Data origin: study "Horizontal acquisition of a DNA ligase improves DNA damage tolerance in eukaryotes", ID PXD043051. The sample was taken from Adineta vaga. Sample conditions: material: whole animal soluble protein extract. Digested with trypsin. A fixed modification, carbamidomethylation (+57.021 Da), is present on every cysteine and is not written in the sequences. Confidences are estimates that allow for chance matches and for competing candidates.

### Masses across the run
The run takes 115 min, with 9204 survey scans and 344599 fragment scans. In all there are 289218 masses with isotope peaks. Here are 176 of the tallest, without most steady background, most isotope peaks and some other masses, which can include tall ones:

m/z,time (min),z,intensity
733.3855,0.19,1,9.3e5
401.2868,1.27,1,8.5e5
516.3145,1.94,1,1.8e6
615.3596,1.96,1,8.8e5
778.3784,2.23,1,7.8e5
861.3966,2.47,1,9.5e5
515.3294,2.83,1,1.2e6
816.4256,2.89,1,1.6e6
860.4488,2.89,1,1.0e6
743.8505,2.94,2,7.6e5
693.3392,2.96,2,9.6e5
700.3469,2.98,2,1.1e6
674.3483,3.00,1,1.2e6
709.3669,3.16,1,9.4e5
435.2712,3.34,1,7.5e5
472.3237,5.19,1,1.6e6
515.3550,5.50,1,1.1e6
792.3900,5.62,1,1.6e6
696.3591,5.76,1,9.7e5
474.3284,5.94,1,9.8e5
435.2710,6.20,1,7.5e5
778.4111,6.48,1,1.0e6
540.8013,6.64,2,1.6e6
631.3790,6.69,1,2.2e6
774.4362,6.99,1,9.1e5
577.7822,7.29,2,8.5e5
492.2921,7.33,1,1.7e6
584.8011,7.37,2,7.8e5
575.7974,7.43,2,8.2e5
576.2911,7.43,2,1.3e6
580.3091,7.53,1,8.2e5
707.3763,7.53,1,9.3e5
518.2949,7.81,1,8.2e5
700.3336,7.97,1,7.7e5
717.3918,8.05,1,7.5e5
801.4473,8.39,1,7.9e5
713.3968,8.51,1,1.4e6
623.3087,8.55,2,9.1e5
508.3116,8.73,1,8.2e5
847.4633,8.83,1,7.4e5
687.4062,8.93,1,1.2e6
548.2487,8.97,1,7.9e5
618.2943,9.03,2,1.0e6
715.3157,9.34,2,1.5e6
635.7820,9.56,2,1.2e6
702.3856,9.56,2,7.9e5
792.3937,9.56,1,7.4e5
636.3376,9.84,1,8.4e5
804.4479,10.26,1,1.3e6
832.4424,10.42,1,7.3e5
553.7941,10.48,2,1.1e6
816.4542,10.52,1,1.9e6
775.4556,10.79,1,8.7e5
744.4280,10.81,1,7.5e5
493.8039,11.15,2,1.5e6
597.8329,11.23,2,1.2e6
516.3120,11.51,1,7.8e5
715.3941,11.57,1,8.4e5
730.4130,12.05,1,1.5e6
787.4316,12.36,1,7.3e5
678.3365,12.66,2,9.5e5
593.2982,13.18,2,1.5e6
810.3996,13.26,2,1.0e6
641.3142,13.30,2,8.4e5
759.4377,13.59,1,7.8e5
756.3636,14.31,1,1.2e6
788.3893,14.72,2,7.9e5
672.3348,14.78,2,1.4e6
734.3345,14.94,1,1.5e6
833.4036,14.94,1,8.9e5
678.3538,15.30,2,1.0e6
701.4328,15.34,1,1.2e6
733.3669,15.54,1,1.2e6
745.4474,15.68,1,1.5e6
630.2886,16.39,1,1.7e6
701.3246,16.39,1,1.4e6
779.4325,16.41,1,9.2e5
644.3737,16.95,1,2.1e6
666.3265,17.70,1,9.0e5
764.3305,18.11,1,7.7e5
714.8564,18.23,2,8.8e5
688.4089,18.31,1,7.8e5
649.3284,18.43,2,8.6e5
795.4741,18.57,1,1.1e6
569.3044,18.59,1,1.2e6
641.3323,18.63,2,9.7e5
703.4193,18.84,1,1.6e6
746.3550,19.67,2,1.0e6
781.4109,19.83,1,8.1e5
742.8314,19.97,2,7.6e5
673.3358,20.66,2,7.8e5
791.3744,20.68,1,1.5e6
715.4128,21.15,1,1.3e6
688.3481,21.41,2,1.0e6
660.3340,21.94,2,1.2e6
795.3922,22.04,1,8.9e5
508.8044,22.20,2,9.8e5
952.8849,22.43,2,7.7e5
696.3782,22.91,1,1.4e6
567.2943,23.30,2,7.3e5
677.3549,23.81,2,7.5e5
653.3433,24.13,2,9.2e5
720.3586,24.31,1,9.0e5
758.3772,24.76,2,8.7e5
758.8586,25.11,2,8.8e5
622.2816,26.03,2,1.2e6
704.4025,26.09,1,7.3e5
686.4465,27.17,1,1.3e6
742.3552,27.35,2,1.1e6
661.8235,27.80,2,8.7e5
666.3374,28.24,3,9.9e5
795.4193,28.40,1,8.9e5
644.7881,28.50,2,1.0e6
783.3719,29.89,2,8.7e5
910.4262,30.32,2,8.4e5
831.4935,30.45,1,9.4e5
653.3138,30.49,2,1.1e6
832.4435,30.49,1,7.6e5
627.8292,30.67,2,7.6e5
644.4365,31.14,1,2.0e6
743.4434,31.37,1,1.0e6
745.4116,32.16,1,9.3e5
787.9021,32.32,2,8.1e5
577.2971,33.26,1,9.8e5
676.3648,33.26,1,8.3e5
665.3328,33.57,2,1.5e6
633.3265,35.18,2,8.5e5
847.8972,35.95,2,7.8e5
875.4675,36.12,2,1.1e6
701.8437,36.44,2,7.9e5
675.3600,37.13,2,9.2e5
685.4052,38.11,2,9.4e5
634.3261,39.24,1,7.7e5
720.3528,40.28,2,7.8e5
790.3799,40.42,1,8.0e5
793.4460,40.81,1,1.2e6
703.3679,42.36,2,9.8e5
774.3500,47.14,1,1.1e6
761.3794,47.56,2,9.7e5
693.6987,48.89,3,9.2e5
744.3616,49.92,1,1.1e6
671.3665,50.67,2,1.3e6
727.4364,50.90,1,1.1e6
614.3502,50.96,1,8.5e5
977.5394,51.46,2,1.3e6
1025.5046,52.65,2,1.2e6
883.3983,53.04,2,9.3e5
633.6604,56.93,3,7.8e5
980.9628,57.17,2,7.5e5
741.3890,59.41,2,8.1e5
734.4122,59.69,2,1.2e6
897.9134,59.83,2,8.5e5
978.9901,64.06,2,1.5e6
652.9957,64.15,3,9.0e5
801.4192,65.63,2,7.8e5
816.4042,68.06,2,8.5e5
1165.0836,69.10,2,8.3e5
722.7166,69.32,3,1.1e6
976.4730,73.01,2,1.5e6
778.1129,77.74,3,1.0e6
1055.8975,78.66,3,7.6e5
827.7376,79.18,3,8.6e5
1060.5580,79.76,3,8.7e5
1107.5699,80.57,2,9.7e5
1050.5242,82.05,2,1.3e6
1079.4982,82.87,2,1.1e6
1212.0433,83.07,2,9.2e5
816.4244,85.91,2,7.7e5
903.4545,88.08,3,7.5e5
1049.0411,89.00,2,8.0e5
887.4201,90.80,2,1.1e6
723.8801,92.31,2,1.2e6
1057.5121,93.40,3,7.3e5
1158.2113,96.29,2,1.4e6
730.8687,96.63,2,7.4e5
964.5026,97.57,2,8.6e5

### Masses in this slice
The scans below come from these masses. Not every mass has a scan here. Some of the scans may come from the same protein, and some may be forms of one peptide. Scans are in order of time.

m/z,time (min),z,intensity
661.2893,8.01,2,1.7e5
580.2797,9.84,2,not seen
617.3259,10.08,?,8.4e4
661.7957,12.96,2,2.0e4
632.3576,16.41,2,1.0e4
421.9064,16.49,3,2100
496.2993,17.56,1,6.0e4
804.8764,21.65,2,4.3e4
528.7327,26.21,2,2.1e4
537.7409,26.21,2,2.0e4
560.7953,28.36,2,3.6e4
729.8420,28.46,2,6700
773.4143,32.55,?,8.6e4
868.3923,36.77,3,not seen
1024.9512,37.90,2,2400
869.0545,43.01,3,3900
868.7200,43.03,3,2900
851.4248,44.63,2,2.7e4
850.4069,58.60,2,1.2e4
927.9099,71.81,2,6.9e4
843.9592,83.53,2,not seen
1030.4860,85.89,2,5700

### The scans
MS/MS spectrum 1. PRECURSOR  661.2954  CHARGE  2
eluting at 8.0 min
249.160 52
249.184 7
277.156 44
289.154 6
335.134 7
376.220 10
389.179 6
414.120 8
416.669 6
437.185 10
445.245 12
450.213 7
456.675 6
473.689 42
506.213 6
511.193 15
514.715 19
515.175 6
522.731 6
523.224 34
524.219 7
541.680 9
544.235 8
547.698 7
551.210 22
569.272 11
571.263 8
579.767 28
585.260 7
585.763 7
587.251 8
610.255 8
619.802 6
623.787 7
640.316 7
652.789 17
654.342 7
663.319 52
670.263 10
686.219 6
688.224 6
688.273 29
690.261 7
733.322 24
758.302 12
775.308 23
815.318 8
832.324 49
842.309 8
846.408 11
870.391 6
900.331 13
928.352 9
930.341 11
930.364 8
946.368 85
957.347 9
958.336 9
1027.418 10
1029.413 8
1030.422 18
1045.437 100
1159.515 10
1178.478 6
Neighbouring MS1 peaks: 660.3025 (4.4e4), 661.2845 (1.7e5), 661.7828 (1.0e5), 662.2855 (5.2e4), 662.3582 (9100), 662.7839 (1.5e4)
Peptide: YIVNGSHDCEK - confident
Protein: Eukaryotic translation initiation factor 5 (EDS130_LOCUS17312, A0A814KAA9, Adineta ricciae)
Annotated peaks: a2 = 249.160 | b2 = 277.156 | b3 = 376.220 | y7^2+ = 416.669 | y8^2+ = 473.689 | b9-H2O^2+ = 514.715 | y9^2+ = 523.224 | y4 = 551.210 | y10^2+ = 579.767 | p-NH3^2+ = 652.789 | y5-H2O = 670.263 | y5 = 688.273 | y6 = 775.308 | y7 = 832.324 | y8-H2O = 928.352 | y8 = 946.368 | y9-H2O = 1027.418 | b9-NH3 = 1029.413 | y9 = 1045.437

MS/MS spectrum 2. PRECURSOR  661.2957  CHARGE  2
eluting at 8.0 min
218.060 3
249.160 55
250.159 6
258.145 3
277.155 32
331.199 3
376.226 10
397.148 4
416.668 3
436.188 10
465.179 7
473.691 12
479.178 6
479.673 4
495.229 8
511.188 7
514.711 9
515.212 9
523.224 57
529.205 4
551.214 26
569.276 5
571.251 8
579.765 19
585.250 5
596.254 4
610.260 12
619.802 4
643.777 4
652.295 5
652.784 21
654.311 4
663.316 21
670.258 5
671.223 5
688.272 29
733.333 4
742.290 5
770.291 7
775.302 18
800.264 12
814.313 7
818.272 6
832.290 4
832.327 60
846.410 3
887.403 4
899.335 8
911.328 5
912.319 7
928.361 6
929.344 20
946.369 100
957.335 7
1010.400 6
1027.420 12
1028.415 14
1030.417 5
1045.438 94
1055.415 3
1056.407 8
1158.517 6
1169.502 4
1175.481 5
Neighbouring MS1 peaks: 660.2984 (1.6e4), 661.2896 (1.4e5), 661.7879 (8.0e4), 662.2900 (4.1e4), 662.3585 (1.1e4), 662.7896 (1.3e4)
Same precursor as scan 1 and at about the same time. Shared peaks include that scan's y6, y7, y7^2+, y8, y8^2+, y9, y9^2+ and y10^2+.
Peptide: YIVNGSHDCEK - confident
Protein: Eukaryotic translation initiation factor 5 (EDS130_LOCUS17312, A0A814KAA9, Adineta ricciae)
Annotated peaks: a2 = 249.160 | y2-H2O = 258.145 | b2 = 277.155 | b3 = 376.226 | int. GSHD = 397.148 | y7^2+ = 416.668 | y3 = 436.188 | y8-NH3^2+ = 465.179 | y8^2+ = 473.691 | b9-NH3^2+ = 515.212 | y9^2+ = 523.224 | y4 = 551.214 | y10-NH3^2+ = 571.251 | y10^2+ = 579.765 | p-H2O^2+ = 652.295 | p-NH3^2+ = 652.784 | y5-H2O = 670.258 | y5 = 688.272 | y6 = 775.302 | y7-H2O = 814.313 | y7 = 832.327 | y8-H2O = 928.361 | y8-NH3 = 929.344 | y8 = 946.369 | y9-H2O = 1027.420 | y9-H2O 13C = 1028.415 | y9 = 1045.438 | y10 = 1158.517 | b10 = 1175.481

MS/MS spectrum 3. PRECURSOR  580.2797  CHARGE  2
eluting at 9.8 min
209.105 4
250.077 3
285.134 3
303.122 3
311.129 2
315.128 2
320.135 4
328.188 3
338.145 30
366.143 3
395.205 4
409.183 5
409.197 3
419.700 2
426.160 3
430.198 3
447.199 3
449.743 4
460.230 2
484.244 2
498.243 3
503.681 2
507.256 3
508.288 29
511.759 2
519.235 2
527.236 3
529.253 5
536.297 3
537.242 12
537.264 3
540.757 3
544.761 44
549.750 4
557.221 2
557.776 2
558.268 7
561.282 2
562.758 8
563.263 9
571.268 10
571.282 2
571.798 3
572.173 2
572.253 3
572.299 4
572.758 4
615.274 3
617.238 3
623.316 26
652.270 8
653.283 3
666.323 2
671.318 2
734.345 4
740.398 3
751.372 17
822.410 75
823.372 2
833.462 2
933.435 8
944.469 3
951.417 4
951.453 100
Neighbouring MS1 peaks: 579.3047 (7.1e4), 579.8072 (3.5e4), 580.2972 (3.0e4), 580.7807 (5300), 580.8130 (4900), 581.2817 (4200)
Peptide: AHEAQDIGYR - confident
Protein: Serine/threonine-protein phosphatase (XAT740_LOCUS47648, A0A816AVR2, Adineta ricciae)
Annotated peaks: b2 = 209.105 | int. AQD = 315.128 | b3-H2O = 320.135 | b3 = 338.145 | y3 = 395.205 | b4 = 409.183 | y4 = 508.288 | b5-H2O = 519.235 | b5 = 537.242 | y9^2+ = 544.761 | p-H2O^2+ = 571.268 | y5 = 623.316 | b6 = 652.270 | y6-NH3 = 734.345 | y6 = 751.372 | y7 = 822.410 | y8-H2O = 933.435 | y8 = 951.453

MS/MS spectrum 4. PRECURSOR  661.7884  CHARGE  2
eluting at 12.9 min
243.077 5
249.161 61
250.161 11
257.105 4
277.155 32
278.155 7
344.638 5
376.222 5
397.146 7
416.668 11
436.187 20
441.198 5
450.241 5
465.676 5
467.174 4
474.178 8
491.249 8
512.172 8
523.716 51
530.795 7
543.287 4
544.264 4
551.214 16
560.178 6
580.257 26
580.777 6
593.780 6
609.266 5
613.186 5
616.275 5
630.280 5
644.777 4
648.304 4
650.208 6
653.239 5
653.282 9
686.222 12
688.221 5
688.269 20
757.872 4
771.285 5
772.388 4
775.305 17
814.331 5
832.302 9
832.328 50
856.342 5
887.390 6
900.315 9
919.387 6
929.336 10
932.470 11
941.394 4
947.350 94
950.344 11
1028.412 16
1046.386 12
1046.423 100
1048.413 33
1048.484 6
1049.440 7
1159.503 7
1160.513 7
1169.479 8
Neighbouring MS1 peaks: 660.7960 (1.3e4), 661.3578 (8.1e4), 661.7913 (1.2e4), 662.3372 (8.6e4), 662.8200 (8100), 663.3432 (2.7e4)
Relative to scan 2, this peptide measures about 0.99 Da heavier. The peaks in common include scan 2's b2, b3, y3, y4, y5, y6, y7 and y7^2+. Shifted by that mass, divided by the ion's charge: scan 2's y8 to 947.350, y8^2+ to 474.178, y9 to 1046.423, y9^2+ to 523.716, y10 to 1159.503.
Peptide: YIVN[Deamidated]GSHDCEK - confident
Protein: Eukaryotic translation initiation factor 5 (EDS130_LOCUS17312, A0A814KAA9, Adineta ricciae)
Annotated peaks: a2 = 249.161 | b2 = 277.155 | y5^2+ = 344.638 | b3 = 376.222 | int. N[Deamidated]GSH = 397.146 | y7^2+ = 416.668 | y3 = 436.187 | y8^2+ = 474.178 | b4 = 491.249 | y9^2+ = 523.716 | y4 = 551.214 | y10^2+ = 580.257 | p-NH3^2+ = 653.282 | y5 = 688.269 | y6 = 775.305 | y7 = 832.328 | b8 = 887.390 | y8-H2O = 929.336 | y8 = 947.350 | y9-H2O = 1028.412 | y9 = 1046.423 | y10 = 1159.503 | y10 13C = 1160.513

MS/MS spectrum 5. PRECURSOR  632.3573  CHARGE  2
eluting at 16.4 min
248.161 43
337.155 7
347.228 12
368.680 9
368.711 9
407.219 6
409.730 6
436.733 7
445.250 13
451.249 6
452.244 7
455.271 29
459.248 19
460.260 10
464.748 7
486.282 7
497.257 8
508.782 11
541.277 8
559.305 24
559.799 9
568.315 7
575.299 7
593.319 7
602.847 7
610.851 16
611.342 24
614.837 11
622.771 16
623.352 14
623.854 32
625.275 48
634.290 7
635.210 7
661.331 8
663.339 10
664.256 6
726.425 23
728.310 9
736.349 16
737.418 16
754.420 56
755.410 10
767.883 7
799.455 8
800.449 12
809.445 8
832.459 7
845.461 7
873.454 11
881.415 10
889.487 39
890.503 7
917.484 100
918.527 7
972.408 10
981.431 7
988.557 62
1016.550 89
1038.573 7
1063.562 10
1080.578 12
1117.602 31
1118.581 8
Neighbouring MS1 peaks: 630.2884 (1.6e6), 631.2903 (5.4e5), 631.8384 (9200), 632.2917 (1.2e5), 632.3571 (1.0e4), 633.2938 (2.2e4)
Peptide: ALNRPTTYVTK - confident
Protein: Eukaryotic translation initiation factor 5 (EDS130_LOCUS17312, A0A814KAA9, Adineta ricciae)
Annotated peaks: y2 = 248.161 | y3 = 347.228 | b7-H2O^2+ = 368.711 | b4 = 455.271 | b8^2+ = 459.248 | b9^2+ = 508.782 | b10^2+ = 559.305 | y5 = 611.342 | p-H2O^2+ = 623.352 | p-NH3^2+ = 623.854 | int. PTTYVT = 663.339 | a7 = 726.425 | b7 = 754.420 | y7 = 809.445 | a8 = 889.487 | b8 = 917.484 | a9 = 988.557 | b9 = 1016.550 | b10 = 1117.602

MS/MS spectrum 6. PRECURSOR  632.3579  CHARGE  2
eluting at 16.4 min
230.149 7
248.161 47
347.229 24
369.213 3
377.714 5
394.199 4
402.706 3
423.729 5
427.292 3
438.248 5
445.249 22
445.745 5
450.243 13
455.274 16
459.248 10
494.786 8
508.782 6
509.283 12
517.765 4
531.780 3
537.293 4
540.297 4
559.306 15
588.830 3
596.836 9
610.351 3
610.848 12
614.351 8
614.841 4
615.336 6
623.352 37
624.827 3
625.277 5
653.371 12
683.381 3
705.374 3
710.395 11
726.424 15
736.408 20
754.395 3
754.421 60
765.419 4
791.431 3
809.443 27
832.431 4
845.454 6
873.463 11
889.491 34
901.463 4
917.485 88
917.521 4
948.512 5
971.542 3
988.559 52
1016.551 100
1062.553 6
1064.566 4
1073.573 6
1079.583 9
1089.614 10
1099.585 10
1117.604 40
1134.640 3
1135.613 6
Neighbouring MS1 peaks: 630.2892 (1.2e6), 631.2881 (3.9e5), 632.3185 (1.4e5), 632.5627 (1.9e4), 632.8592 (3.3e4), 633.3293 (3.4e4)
Same precursor as scan 5 and at about the same time. Shared peaks include that scan's b8^2+, b9, b9^2+, b10, b10^2+, y2, y3 and y7.
Peptide: ALNRPTTYVTK - confident
Protein: Eukaryotic translation initiation factor 5 (EDS130_LOCUS17312, A0A814KAA9, Adineta ricciae)
Annotated peaks: y2-H2O = 230.149 | y2 = 248.161 | y3 = 347.229 | b7^2+ = 377.714 | b4-NH3 = 438.248 | b8-H2O^2+ = 450.243 | b4 = 455.274 | b8^2+ = 459.248 | b9^2+ = 508.782 | y9-NH3^2+ = 531.780 | y9^2+ = 540.297 | b10^2+ = 559.306 | y10^2+ = 596.836 | p-H2O^2+ = 623.352 | b6 = 653.371 | a7 = 726.424 | b7-H2O = 736.408 | b7 = 754.421 | y7-H2O = 791.431 | y7 = 809.443 | a8 = 889.491 | b8 = 917.485 | y8-NH3 = 948.512 | a9 = 988.559 | b9 = 1016.551 | y9-NH3 = 1062.553 | y9 = 1079.583 | b10-H2O = 1099.585 | b10 = 1117.604

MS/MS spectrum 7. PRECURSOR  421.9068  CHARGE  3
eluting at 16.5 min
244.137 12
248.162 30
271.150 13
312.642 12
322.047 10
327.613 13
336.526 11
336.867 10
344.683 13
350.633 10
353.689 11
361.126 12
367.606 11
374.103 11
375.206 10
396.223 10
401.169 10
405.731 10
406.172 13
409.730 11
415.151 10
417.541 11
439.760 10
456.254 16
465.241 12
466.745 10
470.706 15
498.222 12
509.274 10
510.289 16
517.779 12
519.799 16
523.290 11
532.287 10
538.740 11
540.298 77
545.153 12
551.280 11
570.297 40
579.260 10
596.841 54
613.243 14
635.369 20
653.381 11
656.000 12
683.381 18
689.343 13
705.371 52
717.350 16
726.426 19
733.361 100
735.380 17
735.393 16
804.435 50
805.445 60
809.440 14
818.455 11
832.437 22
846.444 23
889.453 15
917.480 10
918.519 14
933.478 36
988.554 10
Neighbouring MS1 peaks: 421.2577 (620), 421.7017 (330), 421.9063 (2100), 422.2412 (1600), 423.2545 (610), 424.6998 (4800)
Same neutral mass as scan 5, at another charge and at about the same time. The peaks in common include that scan's b8, y2 and y7.
Peptide: ALNRPTTYVTK - confident
Protein: Eukaryotic translation initiation factor 5 (EDS130_LOCUS17312, A0A814KAA9, Adineta ricciae)
Annotated peaks: y2 = 248.162 | y7-H2O^2+ = 396.223 | y4 = 510.289 | y9^2+ = 540.298 | y10^2+ = 596.841 | b6-H2O = 635.369 | b6 = 653.381 | y7 = 809.440 | b8 = 917.480

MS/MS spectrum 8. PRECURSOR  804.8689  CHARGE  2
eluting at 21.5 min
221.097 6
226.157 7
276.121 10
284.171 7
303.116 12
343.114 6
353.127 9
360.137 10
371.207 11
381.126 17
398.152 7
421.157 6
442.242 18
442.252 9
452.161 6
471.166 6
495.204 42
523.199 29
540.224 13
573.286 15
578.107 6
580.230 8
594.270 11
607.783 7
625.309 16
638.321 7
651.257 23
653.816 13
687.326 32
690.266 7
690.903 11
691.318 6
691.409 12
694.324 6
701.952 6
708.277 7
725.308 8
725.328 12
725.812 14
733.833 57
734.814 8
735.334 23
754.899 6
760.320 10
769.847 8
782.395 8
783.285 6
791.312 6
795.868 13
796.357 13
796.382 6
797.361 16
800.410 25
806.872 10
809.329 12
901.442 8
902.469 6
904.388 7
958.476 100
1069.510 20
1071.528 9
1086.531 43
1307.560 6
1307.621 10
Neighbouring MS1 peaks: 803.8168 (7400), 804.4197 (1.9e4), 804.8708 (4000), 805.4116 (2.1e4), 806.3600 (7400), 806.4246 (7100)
Peptide: AACGYQGTINMASHK - confident
Protein: Eukaryotic translation initiation factor 5 (EDS130_LOCUS17312, A0A814KAA9, Adineta ricciae)
Annotated peaks: y2 = 284.171 | b3 = 303.116 | b4 = 360.137 | y3 = 371.207 | int. CGY = 381.126 | y4 = 442.242 | int. ACGY = 452.161 | a5 = 495.204 | b5 = 523.199 | y5 = 573.286 | y11^2+ = 625.309 | b6 = 651.257 | y12^2+ = 653.816 | y6 = 687.326 | b7-H2O = 690.266 | b7 = 708.277 | y13-NH3^2+ = 725.308 | y13-NH3^2+ 13C = 725.812 | y13^2+ = 733.833 | y7-H2O = 782.395 | b8-H2O = 791.312 | p-H2O^2+ = 795.868 | p-NH3^2+ = 796.357 | y7 = 800.410 | b8 = 809.329 | y8 = 901.442 | b9-H2O = 904.388 | y9 = 958.476 | y10-NH3 = 1069.510 | y10 = 1086.531 | b13-H2O = 1307.560

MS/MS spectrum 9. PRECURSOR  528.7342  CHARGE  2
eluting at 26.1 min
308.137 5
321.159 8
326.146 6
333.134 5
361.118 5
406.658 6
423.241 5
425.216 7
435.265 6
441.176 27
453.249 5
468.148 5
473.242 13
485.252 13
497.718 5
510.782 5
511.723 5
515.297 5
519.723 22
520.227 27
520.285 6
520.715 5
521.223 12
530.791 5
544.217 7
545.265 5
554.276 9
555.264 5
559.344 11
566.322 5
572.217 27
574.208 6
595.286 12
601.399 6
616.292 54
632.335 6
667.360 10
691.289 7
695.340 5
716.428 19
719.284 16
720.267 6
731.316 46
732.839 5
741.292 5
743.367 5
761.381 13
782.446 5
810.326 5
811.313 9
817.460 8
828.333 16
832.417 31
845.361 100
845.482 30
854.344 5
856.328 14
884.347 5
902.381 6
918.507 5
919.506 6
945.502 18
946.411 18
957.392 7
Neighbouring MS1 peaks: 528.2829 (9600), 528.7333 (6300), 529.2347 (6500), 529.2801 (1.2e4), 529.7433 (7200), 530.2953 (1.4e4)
Peptide: QT[Dehydrated]NDMFYR - likely
Protein: Eukaryotic translation initiation factor 5 (EDS130_LOCUS17312, A0A814KAA9, Adineta ricciae), if the peptide is right
Annotated peaks: b3-H2O = 308.137 | y2-NH3 = 321.159 | b3 = 326.146 | int. NDM = 361.118 | b4 = 441.176 | y3 = 485.252 | p-H2O^2+ = 519.723 | p-H2O^2+ 13C = 520.227 | a5 = 544.217 | b5 = 572.217 | y4 = 616.292 | a6 = 691.289 | b6 = 719.284 | y5 = 731.316 | y6-NH3 = 828.333 | y6 = 845.361

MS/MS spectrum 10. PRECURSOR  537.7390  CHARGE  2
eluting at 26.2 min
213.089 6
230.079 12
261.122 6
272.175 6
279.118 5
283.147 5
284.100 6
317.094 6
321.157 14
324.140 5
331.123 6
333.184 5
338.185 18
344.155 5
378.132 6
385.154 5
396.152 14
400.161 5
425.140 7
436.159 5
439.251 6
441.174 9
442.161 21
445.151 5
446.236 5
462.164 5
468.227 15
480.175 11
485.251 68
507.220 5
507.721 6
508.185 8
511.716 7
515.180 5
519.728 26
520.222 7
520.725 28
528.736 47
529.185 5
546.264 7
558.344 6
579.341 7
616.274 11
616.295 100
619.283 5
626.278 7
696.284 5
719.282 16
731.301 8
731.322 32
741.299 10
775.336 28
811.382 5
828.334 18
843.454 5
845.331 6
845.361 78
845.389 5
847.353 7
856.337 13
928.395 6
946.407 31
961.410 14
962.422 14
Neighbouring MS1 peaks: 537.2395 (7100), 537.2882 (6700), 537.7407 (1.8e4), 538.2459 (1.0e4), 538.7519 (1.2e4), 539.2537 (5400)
Peptide: QTNDMFYR - confident
Protein: Eukaryotic translation initiation factor 5 (EDS130_LOCUS17312, A0A814KAA9, Adineta ricciae)
Annotated peaks: b2-NH3 = 213.089 | int. ND = 230.079 | int. MF = 279.118 | y2-NH3 = 321.157 | int. TND = 331.123 | y2 = 338.185 | b3 = 344.155 | b4-H2O = 441.174 | b4-NH3 = 442.161 | int. TNDM = 462.164 | y3-NH3 = 468.227 | y3 = 485.251 | int. NDMF = 508.185 | p-H2O^2+ = 528.736 | y4 = 616.295 | b6-H2O = 719.282 | y5 = 731.322 | y6-NH3 = 828.334 | y6 = 845.361 | y7-H2O = 928.395 | y7 = 946.407

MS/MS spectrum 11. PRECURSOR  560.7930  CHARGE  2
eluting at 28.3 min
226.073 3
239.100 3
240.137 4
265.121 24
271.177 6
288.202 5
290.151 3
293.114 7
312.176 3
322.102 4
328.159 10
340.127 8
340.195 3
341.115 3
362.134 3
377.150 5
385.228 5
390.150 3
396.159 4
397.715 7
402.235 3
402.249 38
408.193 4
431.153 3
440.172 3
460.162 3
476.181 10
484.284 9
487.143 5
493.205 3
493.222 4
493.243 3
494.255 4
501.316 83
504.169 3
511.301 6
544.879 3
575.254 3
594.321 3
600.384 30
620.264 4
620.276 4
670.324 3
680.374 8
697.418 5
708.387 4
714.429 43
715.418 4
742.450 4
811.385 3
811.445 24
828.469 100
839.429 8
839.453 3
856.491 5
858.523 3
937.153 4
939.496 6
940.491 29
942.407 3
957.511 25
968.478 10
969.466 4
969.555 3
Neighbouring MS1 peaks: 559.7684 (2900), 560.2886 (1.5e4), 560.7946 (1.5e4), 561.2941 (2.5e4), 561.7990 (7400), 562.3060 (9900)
Peptide: YENNVVNIR - confident
Protein: Serine/threonine-protein phosphatase (XAT740_LOCUS47648, A0A816AVR2, Adineta ricciae)
Annotated peaks: a2 = 265.121 | y2-NH3 = 271.177 | y2 = 288.202 | b2 = 293.114 | int. NNV = 328.159 | y3 = 402.249 | y4-NH3 = 484.284 | y4 = 501.316 | b4-NH3 = 504.169 | y5 = 600.384 | b5 = 620.264 | y6 = 714.429 | y7-NH3 = 811.445 | y7 = 828.469 | y8-H2O = 939.496 | y8-NH3 = 940.491 | y8 = 957.511

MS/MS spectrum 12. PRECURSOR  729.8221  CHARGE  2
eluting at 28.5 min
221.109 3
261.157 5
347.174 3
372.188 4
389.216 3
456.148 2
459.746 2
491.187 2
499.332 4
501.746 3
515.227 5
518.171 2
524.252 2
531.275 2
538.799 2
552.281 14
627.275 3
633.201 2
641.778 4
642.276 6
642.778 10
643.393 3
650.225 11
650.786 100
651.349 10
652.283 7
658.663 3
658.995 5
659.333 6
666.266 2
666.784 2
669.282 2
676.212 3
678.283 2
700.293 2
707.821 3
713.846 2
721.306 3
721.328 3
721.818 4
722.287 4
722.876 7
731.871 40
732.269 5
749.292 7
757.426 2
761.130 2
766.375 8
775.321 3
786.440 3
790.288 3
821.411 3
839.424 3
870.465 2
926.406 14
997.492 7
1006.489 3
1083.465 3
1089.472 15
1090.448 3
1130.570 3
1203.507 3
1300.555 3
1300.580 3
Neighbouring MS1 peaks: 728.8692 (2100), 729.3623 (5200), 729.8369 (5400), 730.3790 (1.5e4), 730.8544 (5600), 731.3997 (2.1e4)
Peptide: SAPNYCDVYQNK - confident
Protein: Serine/threonine-protein phosphatase (XAT740_LOCUS47648, A0A816AVR2, Adineta ricciae)
Annotated peaks: y2 = 261.157 | y3-NH3 = 372.188 | y3 = 389.216 | b5-H2O = 515.227 | y4 = 552.281 | y10-H2O^2+ = 641.778 | y10-NH3^2+ = 642.276 | int. PNYCD = 650.225 | y10^2+ = 650.786 | y5 = 651.349 | p-NH3^2+ = 721.306 | int. PNYCDV = 749.292 | y6 = 766.375 | b7-H2O = 790.288 | y7 = 926.406 | y8 = 1089.472 | y9 = 1203.507 | y10 = 1300.555

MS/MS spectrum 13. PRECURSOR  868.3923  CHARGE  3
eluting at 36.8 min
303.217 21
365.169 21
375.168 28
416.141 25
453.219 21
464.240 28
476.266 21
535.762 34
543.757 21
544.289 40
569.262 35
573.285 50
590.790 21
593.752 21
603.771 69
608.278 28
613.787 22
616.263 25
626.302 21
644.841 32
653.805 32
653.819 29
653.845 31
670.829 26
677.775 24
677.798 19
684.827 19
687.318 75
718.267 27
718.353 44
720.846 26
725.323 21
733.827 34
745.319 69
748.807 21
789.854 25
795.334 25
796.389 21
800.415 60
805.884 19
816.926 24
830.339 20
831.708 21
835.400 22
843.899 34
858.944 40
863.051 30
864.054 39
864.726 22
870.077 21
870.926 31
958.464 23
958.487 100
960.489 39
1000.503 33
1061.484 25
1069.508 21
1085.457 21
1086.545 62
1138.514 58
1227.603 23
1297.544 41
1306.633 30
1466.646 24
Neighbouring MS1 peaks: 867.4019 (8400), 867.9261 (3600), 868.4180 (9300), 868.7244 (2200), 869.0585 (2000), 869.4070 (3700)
Compared with scan 8, the neutral mass is about 994.43 Da heavier. Recurring here: that scan's y5, y6, y7, y9, y10, y12^2+ and y13^2+. Shifted by that mass: scan 8's b3 to 1297.544 (b12 here).
Peptide: NGGEIHQVCAACGYQGTINMASHK - probable
Protein: Eukaryotic translation initiation factor 5 (EDS130_LOCUS17312, A0A814KAA9, Adineta ricciae)
Annotated peaks: b11^2+ = 569.262 | y5 = 573.285 | b6 = 608.278 | y12^2+ = 653.819 | b13^2+ = 677.775 | y6 = 687.318 | y13-NH3^2+ = 725.323 | y13^2+ = 733.827 | y7 = 800.415 | b8 = 835.400 | y9 = 958.487 | y10-NH3 = 1069.508 | y10 = 1086.545 | b12 = 1297.544 | y12 = 1306.633 | y13 = 1466.646

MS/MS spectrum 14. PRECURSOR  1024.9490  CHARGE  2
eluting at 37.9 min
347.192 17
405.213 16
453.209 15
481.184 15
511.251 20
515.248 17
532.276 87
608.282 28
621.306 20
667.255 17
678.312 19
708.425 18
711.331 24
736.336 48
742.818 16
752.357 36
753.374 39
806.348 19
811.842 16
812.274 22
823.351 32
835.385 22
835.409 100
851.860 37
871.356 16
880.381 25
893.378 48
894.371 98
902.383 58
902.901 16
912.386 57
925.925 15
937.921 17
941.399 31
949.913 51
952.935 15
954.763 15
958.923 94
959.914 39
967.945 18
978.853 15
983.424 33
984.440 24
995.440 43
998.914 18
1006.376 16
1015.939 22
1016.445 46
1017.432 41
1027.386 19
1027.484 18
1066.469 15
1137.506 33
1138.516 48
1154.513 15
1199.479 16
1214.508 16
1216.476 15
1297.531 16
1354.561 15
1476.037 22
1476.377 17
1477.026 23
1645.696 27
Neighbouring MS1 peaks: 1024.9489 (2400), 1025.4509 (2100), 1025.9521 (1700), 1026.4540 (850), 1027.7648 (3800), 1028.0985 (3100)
Compared with scan 13, the neutral mass is about 554.27 Da lighter. Shared peaks include that scan's b6, b8 and b12. Shifted by that mass: scan 13's y10 to 532.276 (y5 here), y12 to 752.357 (y7 here), y13 to 912.386 (y8 here).
Peptide: NGGEIHQVCAACGYQGTIN - confident
Protein: Eukaryotic translation initiation factor 5 (EDS130_LOCUS17312, A0A814KAA9, Adineta ricciae)
Annotated peaks: y3 = 347.192 | b5-H2O = 453.209 | y5-NH3 = 515.248 | y5 = 532.276 | b6 = 608.282 | y6-NH3 = 678.312 | b7 = 736.336 | y7 = 752.357 | b15^2+ = 823.351 | b8 = 835.409 | b16^2+ = 851.860 | b17-H2O^2+ = 893.378 | y8-H2O = 894.371 | b17^2+ = 902.383 | y8 = 912.386 | b18-H2O^2+ = 949.913 | b18^2+ = 958.923 | y18^2+ = 967.945 | y9 = 983.424 | b9 = 995.440 | p-H2O^2+ = 1015.939 | p-NH3^2+ = 1016.445 | b10 = 1066.469 | b11 = 1137.506 | y11 = 1214.508 | b12 = 1297.531 | b13 = 1354.561 | b15 = 1645.696

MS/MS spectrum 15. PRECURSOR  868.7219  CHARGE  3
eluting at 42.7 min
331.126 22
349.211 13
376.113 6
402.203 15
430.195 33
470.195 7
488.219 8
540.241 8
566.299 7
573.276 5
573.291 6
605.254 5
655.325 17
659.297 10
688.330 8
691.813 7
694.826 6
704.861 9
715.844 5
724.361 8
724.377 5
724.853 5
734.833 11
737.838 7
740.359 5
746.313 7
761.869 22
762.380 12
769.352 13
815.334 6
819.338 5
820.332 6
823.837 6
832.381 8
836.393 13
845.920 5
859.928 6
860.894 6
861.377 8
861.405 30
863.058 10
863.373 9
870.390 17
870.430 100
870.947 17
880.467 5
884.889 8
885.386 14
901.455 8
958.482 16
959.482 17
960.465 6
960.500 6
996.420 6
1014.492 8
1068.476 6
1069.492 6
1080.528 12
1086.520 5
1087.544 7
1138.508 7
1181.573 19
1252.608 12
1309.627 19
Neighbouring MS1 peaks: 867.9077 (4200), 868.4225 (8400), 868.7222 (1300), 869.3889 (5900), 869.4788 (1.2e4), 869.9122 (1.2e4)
Relative to scan 13, this peptide measures about 0.99 Da heavier. Shared peaks include scan 13's y5, y9 and y10. Shifted by that mass: that scan's b8 to 836.393.
Peptide: N[Deamidated]GGEIHQVCAACGYQGTINMASHK - likely
Protein: Eukaryotic translation initiation factor 5 (EDS130_LOCUS17312, A0A814KAA9, Adineta ricciae), if the peptide is right
Annotated peaks: y5 = 573.276 | y14^2+ = 769.352 | b15-NH3^2+ = 815.334 | b15^2+ = 823.837 | b8 = 836.393 | p-NH3^3+ = 863.058 | y16^2+ = 884.889 | y16^2+ 13C = 885.386 | y8 = 901.455 | y9 = 958.482 | y9 13C = 959.482 | b9 = 996.420 | y10-NH3 = 1069.492 | y10 = 1086.520 | b11 = 1138.508

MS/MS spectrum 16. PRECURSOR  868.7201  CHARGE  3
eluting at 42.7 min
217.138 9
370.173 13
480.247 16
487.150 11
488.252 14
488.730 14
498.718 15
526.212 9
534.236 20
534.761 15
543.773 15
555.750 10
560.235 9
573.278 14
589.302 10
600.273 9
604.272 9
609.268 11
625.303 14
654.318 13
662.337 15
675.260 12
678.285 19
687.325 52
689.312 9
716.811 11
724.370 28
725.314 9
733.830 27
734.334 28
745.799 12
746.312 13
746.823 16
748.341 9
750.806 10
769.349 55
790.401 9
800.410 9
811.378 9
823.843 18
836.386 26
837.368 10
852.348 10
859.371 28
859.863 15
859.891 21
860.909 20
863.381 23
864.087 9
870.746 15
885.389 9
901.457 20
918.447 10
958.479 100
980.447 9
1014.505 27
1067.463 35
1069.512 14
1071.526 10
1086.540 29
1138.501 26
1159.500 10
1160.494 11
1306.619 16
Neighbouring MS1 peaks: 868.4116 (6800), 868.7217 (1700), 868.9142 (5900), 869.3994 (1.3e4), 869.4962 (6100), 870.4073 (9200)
Against scan 13, the neutral mass is about 0.98 Da heavier. Recurring here: that scan's y5, y6, y7, y9, y10, y12 and y13^2+. Shifted by that mass: scan 13's b6 to 609.268, b8 to 836.386.
Peptide: N[Deamidated]GGEIHQVCAACGYQGTINMASHK - probable
Protein: Eukaryotic translation initiation factor 5 (EDS130_LOCUS17312, A0A814KAA9, Adineta ricciae)
Annotated peaks: b9^2+ = 498.718 | b10^2+ = 534.236 | y10-H2O^2+ = 534.761 | y10^2+ = 543.773 | y5 = 573.278 | b6 = 609.268 | y11^2+ = 625.303 | b13^2+ = 678.285 | y6 = 687.325 | y13-NH3^2+ = 725.314 | y13^2+ = 733.830 | y13^2+ 13C = 734.334 | b14-H2O^2+ = 750.806 | y14^2+ = 769.349 | y7 = 800.410 | b15^2+ = 823.843 | b8 = 836.386 | b16^2+ = 852.348 | y8 = 901.457 | y9 = 958.479 | b10 = 1067.463 | y10-NH3 = 1069.512 | y10 = 1086.540 | b11 = 1138.501 | y12 = 1306.619

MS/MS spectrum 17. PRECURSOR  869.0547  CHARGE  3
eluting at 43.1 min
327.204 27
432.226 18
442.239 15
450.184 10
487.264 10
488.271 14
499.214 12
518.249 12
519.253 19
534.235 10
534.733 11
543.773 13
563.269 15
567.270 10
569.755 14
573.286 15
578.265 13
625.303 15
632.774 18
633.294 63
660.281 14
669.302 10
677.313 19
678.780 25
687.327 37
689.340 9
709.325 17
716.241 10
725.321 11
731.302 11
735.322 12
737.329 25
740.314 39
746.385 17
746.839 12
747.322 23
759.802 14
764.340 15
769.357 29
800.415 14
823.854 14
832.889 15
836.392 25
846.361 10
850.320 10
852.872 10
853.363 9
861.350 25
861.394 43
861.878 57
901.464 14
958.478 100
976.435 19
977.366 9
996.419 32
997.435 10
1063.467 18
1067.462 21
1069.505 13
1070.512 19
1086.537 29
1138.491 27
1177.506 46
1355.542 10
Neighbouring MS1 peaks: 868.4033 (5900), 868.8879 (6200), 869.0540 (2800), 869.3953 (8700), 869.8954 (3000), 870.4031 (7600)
Peptide: NGGDIH[Oxidation]QVCAACGYQGTINMASHK - unlikely
Protein: a variant or close relative of Eukaryotic translation initiation factor 5 (EDS130_LOCUS17312, A0A814KAA9, Adineta ricciae), if the peptide is right
Annotated peaks: y4 = 442.239 | b9^2+ = 499.214 | b10^2+ = 534.733 | y10^2+ = 543.773 | y5 = 573.286 | y11^2+ = 625.303 | y6-H2O = 669.302 | b13^2+ = 678.780 | y6 = 687.327 | y13-NH3^2+ = 725.321 | y14^2+ = 769.357 | y7 = 800.415 | y8 = 901.464 | y9 = 958.478 | b9 = 997.435 | y10-NH3 = 1069.505 | y10 = 1086.537

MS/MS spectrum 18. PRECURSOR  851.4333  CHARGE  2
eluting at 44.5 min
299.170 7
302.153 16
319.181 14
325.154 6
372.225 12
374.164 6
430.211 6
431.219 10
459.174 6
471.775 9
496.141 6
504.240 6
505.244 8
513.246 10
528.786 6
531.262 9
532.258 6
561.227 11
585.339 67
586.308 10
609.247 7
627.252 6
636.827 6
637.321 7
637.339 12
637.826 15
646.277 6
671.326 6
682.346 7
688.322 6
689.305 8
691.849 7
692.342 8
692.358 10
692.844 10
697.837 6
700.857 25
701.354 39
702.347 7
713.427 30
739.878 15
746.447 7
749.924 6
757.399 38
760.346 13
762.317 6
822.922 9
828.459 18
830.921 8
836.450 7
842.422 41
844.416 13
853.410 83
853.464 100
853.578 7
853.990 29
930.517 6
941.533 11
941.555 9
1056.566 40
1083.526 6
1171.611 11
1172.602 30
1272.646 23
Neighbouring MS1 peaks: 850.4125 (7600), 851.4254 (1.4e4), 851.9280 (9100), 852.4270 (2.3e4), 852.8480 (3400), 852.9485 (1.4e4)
Peptide: GMIQTDDLDKPLAER - confident
Protein: a variant or close relative of Eukaryotic translation initiation factor 5 (EDS130_LOCUS17312, A0A814KAA9, Adineta ricciae)
Annotated peaks: b3 = 302.153 | b4 = 430.211 | int. DDLD = 459.174 | b5-H2O = 513.246 | y9^2+ = 528.786 | b5 = 531.262 | y5 = 585.339 | y10^2+ = 586.308 | y11^2+ = 636.827 | b6 = 646.277 | y12-H2O^2+ = 691.849 | y12-NH3^2+ = 692.342 | y12-NH3^2+ 13C = 692.844 | y12^2+ = 700.857 | y12^2+ 13C = 701.354 | y6 = 713.427 | y13^2+ = 757.399 | y14^2+ = 822.922 | y7 = 828.459 | p-H2O^2+ = 842.422 | y8 = 941.533 | y9 = 1056.566 | y10 = 1171.611 | y11 = 1272.646

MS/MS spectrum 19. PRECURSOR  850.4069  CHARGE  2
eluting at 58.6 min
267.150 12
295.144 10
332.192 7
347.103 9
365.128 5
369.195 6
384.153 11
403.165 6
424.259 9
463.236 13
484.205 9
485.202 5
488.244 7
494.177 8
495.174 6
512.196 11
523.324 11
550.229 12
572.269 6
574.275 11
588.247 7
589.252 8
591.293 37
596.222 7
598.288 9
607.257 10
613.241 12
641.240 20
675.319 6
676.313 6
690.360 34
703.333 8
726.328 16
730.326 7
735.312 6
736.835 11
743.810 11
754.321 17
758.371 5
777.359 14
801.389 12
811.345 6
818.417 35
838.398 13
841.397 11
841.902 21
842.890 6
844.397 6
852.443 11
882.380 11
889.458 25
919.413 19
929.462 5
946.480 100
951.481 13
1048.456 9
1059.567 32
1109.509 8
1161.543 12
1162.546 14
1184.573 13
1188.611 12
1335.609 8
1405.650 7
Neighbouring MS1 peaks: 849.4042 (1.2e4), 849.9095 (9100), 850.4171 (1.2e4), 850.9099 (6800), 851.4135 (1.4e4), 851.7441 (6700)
Peptide: FFGCELGAQVQMNAK - confident
Protein: Eukaryotic translation initiation factor 5 (EDS130_LOCUS17312, A0A814KAA9, Adineta ricciae)
Annotated peaks: a2 = 267.150 | b2 = 295.144 | y3 = 332.192 | int. GCE = 347.103 | int. FGC = 365.128 | int. CEL = 403.165 | y4 = 463.236 | a4 = 484.205 | b4 = 512.196 | y5-NH3 = 574.275 | y5 = 591.293 | a5 = 613.241 | b5 = 641.240 | y6 = 690.360 | y13^2+ = 703.333 | a6 = 726.328 | b6 = 754.321 | y7-NH3 = 801.389 | b7 = 811.345 | y7 = 818.417 | p-H2O^2+ = 841.397 | p-H2O^2+ 13C = 841.902 | b8 = 882.380 | y8 = 889.458 | y9-NH3 = 929.462 | y9 = 946.480 | y10 = 1059.567 | b10 = 1109.509 | y11 = 1188.611 | y13 = 1405.650

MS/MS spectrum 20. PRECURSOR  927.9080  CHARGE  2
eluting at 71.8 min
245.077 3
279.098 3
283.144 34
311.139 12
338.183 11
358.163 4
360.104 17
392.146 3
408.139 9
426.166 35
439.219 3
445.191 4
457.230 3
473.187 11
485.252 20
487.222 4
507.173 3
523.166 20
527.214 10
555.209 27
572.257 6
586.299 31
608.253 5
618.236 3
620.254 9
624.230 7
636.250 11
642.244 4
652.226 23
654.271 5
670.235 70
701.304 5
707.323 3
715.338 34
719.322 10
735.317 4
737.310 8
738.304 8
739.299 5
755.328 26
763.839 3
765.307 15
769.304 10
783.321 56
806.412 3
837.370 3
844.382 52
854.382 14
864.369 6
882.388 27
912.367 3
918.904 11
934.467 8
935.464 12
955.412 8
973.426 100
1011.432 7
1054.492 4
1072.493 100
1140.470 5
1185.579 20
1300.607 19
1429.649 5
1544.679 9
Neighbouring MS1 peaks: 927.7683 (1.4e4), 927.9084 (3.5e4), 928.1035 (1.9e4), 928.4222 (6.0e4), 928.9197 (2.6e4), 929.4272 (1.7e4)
Peptide: FYDEDLVEEETFYR - confident
Protein: Eukaryotic translation initiation factor 5 (EDS130_LOCUS17312, A0A814KAA9, Adineta ricciae)
Annotated peaks: int. DE = 245.077 | int. YD = 279.098 | a2 = 283.144 | b2 = 311.139 | y2 = 338.183 | int. EDL = 358.163 | int. DED = 360.104 | int. YDE = 408.139 | b3 = 426.166 | int. EDLV = 457.230 | int. DEDL = 473.187 | y3 = 485.252 | y7^2+ = 487.222 | int. YDED = 523.166 | a4 = 527.214 | b4 = 555.209 | y4 = 586.299 | a5 = 642.244 | b5-H2O = 652.226 | b5 = 670.235 | y5 = 715.338 | a6 = 755.328 | y12-H2O^2+ = 763.839 | b6-H2O = 765.307 | b6 = 783.321 | y6 = 844.382 | b7 = 882.388 | p-H2O^2+ = 918.904 | y7-H2O = 955.412 | y7 = 973.426 | b8 = 1011.432 | y8-H2O = 1054.492 | y8 = 1072.493 | b9 = 1140.470 | y9 = 1185.579 | y10 = 1300.607 | y11 = 1429.649 | y12 = 1544.679

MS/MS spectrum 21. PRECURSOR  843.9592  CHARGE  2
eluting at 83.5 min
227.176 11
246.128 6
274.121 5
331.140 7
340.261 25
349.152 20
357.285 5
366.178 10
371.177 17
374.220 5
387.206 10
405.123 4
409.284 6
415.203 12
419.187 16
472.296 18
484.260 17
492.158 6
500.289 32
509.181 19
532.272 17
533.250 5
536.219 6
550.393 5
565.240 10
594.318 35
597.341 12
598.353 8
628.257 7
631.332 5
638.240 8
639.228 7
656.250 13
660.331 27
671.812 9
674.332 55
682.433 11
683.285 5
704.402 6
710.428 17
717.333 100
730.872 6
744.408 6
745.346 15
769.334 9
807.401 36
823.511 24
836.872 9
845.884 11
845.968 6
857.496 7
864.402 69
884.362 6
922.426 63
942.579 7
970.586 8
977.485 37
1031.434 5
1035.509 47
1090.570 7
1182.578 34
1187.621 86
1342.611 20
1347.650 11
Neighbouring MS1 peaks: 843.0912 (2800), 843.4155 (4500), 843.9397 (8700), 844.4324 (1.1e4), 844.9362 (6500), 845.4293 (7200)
Peptide: LLLCPILFPPCSTR - possible; alternatively LLLCPILFPSCPTR - unlikely
Another sequence also explains some of the peaks.
Annotated peaks, assuming the first: b2 = 227.176 | int. LC-CO = 246.128 | int. LC = 274.121 | b3 = 340.261 | int. LCP = 371.177 | int. LLC = 387.206 | a4 = 472.296 | int. LLCP = 484.260 | b4 = 500.289 | y10^2+ = 594.318 | b5 = 597.341 | y11^2+ = 674.332 | a6 = 682.433 | b6 = 710.428 | y6 = 717.333 | y12^2+ = 730.872 | b7 = 823.511 | y7 = 864.402 | a8 = 942.579 | b8 = 970.586 | y8 = 977.485 | y9 = 1090.570 | y10 = 1187.621 | y11 = 1347.650

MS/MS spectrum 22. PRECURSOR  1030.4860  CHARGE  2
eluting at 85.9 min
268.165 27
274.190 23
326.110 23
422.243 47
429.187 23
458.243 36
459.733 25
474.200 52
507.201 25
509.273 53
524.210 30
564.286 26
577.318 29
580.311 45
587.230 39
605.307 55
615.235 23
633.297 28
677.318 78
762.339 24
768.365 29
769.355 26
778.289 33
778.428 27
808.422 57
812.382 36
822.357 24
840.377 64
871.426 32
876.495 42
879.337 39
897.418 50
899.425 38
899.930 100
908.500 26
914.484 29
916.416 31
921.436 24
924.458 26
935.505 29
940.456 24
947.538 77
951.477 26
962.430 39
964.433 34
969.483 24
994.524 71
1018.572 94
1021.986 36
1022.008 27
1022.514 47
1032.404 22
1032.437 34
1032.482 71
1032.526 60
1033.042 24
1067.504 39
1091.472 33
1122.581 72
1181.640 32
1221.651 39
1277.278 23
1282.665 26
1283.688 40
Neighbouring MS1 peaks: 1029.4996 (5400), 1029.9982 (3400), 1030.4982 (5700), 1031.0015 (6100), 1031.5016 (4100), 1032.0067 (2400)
Peptide: GCSYFYTYAAVNEFLVR - probable
Protein: Serine/threonine-protein phosphatase (XAT740_LOCUS47648, A0A816AVR2, Adineta ricciae)
Annotated peaks: y2 = 274.190 | a5 = 587.230 | b5 = 615.235 | b6 = 778.289 | y7 = 876.495 | b7 = 879.337 | y8 = 947.538 | y9 = 1018.572 | p-NH3^2+ = 1021.986 | y10 = 1181.640 | y11 = 1282.665

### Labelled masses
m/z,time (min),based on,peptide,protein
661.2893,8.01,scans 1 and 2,YIVNGSHDCEK,Eukaryotic translation initiation factor 5 (A0A814KAA9)
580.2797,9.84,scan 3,AHEAQDIGYR,Serine/threonine-protein phosphatase (A0A816AVR2)
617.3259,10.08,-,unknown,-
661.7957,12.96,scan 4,YIVN[Deamidated]GSHDCEK,Eukaryotic translation initiation factor 5 (A0A814KAA9)
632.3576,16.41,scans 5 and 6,ALNRPTTYVTK,Eukaryotic translation initiation factor 5 (A0A814KAA9)
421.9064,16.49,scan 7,ALNRPTTYVTK,Eukaryotic translation initiation factor 5 (A0A814KAA9)
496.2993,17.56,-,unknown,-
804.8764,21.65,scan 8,AACGYQGTINMASHK,Eukaryotic translation initiation factor 5 (A0A814KAA9)
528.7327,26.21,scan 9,QT[Dehydrated]NDMFYR (uncertain),"Eukaryotic translation initiation factor 5 (A0A814KAA9), if the peptide is right"
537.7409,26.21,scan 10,QTNDMFYR,Eukaryotic translation initiation factor 5 (A0A814KAA9)
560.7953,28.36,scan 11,YENNVVNIR,Serine/threonine-protein phosphatase (A0A816AVR2)
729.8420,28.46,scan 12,SAPNYCDVYQNK,Serine/threonine-protein phosphatase (A0A816AVR2)
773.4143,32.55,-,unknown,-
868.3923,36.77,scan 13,NGGEIHQVCAACGYQGTINMASHK,Eukaryotic translation initiation factor 5 (A0A814KAA9)
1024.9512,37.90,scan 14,NGGEIHQVCAACGYQGTIN,Eukaryotic translation initiation factor 5 (A0A814KAA9)
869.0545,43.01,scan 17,NGGDIH[Oxidation]QVCAACGYQGTINMASHK (only a guess),"a variant or close relative of Eukaryotic translation initiation factor 5 (A0A814KAA9), if the peptide is right"
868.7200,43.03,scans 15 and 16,N[Deamidated]GGEIHQVCAACGYQGTINMASHK,Eukaryotic translation initiation factor 5 (A0A814KAA9)
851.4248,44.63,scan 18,GMIQTDDLDKPLAER,a variant or close relative of Eukaryotic translation initiation factor 5 (A0A814KAA9)
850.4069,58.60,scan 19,FFGCELGAQVQMNAK,Eukaryotic translation initiation factor 5 (A0A814KAA9)
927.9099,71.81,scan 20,FYDEDLVEEETFYR,Eukaryotic translation initiation factor 5 (A0A814KAA9)
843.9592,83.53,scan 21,LLLCPILFPPCSTR (uncertain),-
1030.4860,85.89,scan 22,GCSYFYTYAAVNEFLVR,Serine/threonine-protein phosphatase (A0A816AVR2)

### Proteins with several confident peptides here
- Scans 1, 2, 4, 5, 6, 7, 8, 10, 13, 14, 16, 18, 19 and 20: 9 peptides of Eukaryotic translation initiation factor 5 (EDS130_LOCUS17312, A0A814KAA9, Adineta ricciae) or of its close relatives. Scans 9, 15 and 17 may belong here too.
- Scans 3, 11, 12 and 22: 4 peptides of Serine/threonine-protein phosphatase (XAT740_LOCUS47648, A0A816AVR2, Adineta ricciae). These scans cover residues 742-758, 767-776, 794-805 and 811-819 of its 831 residues.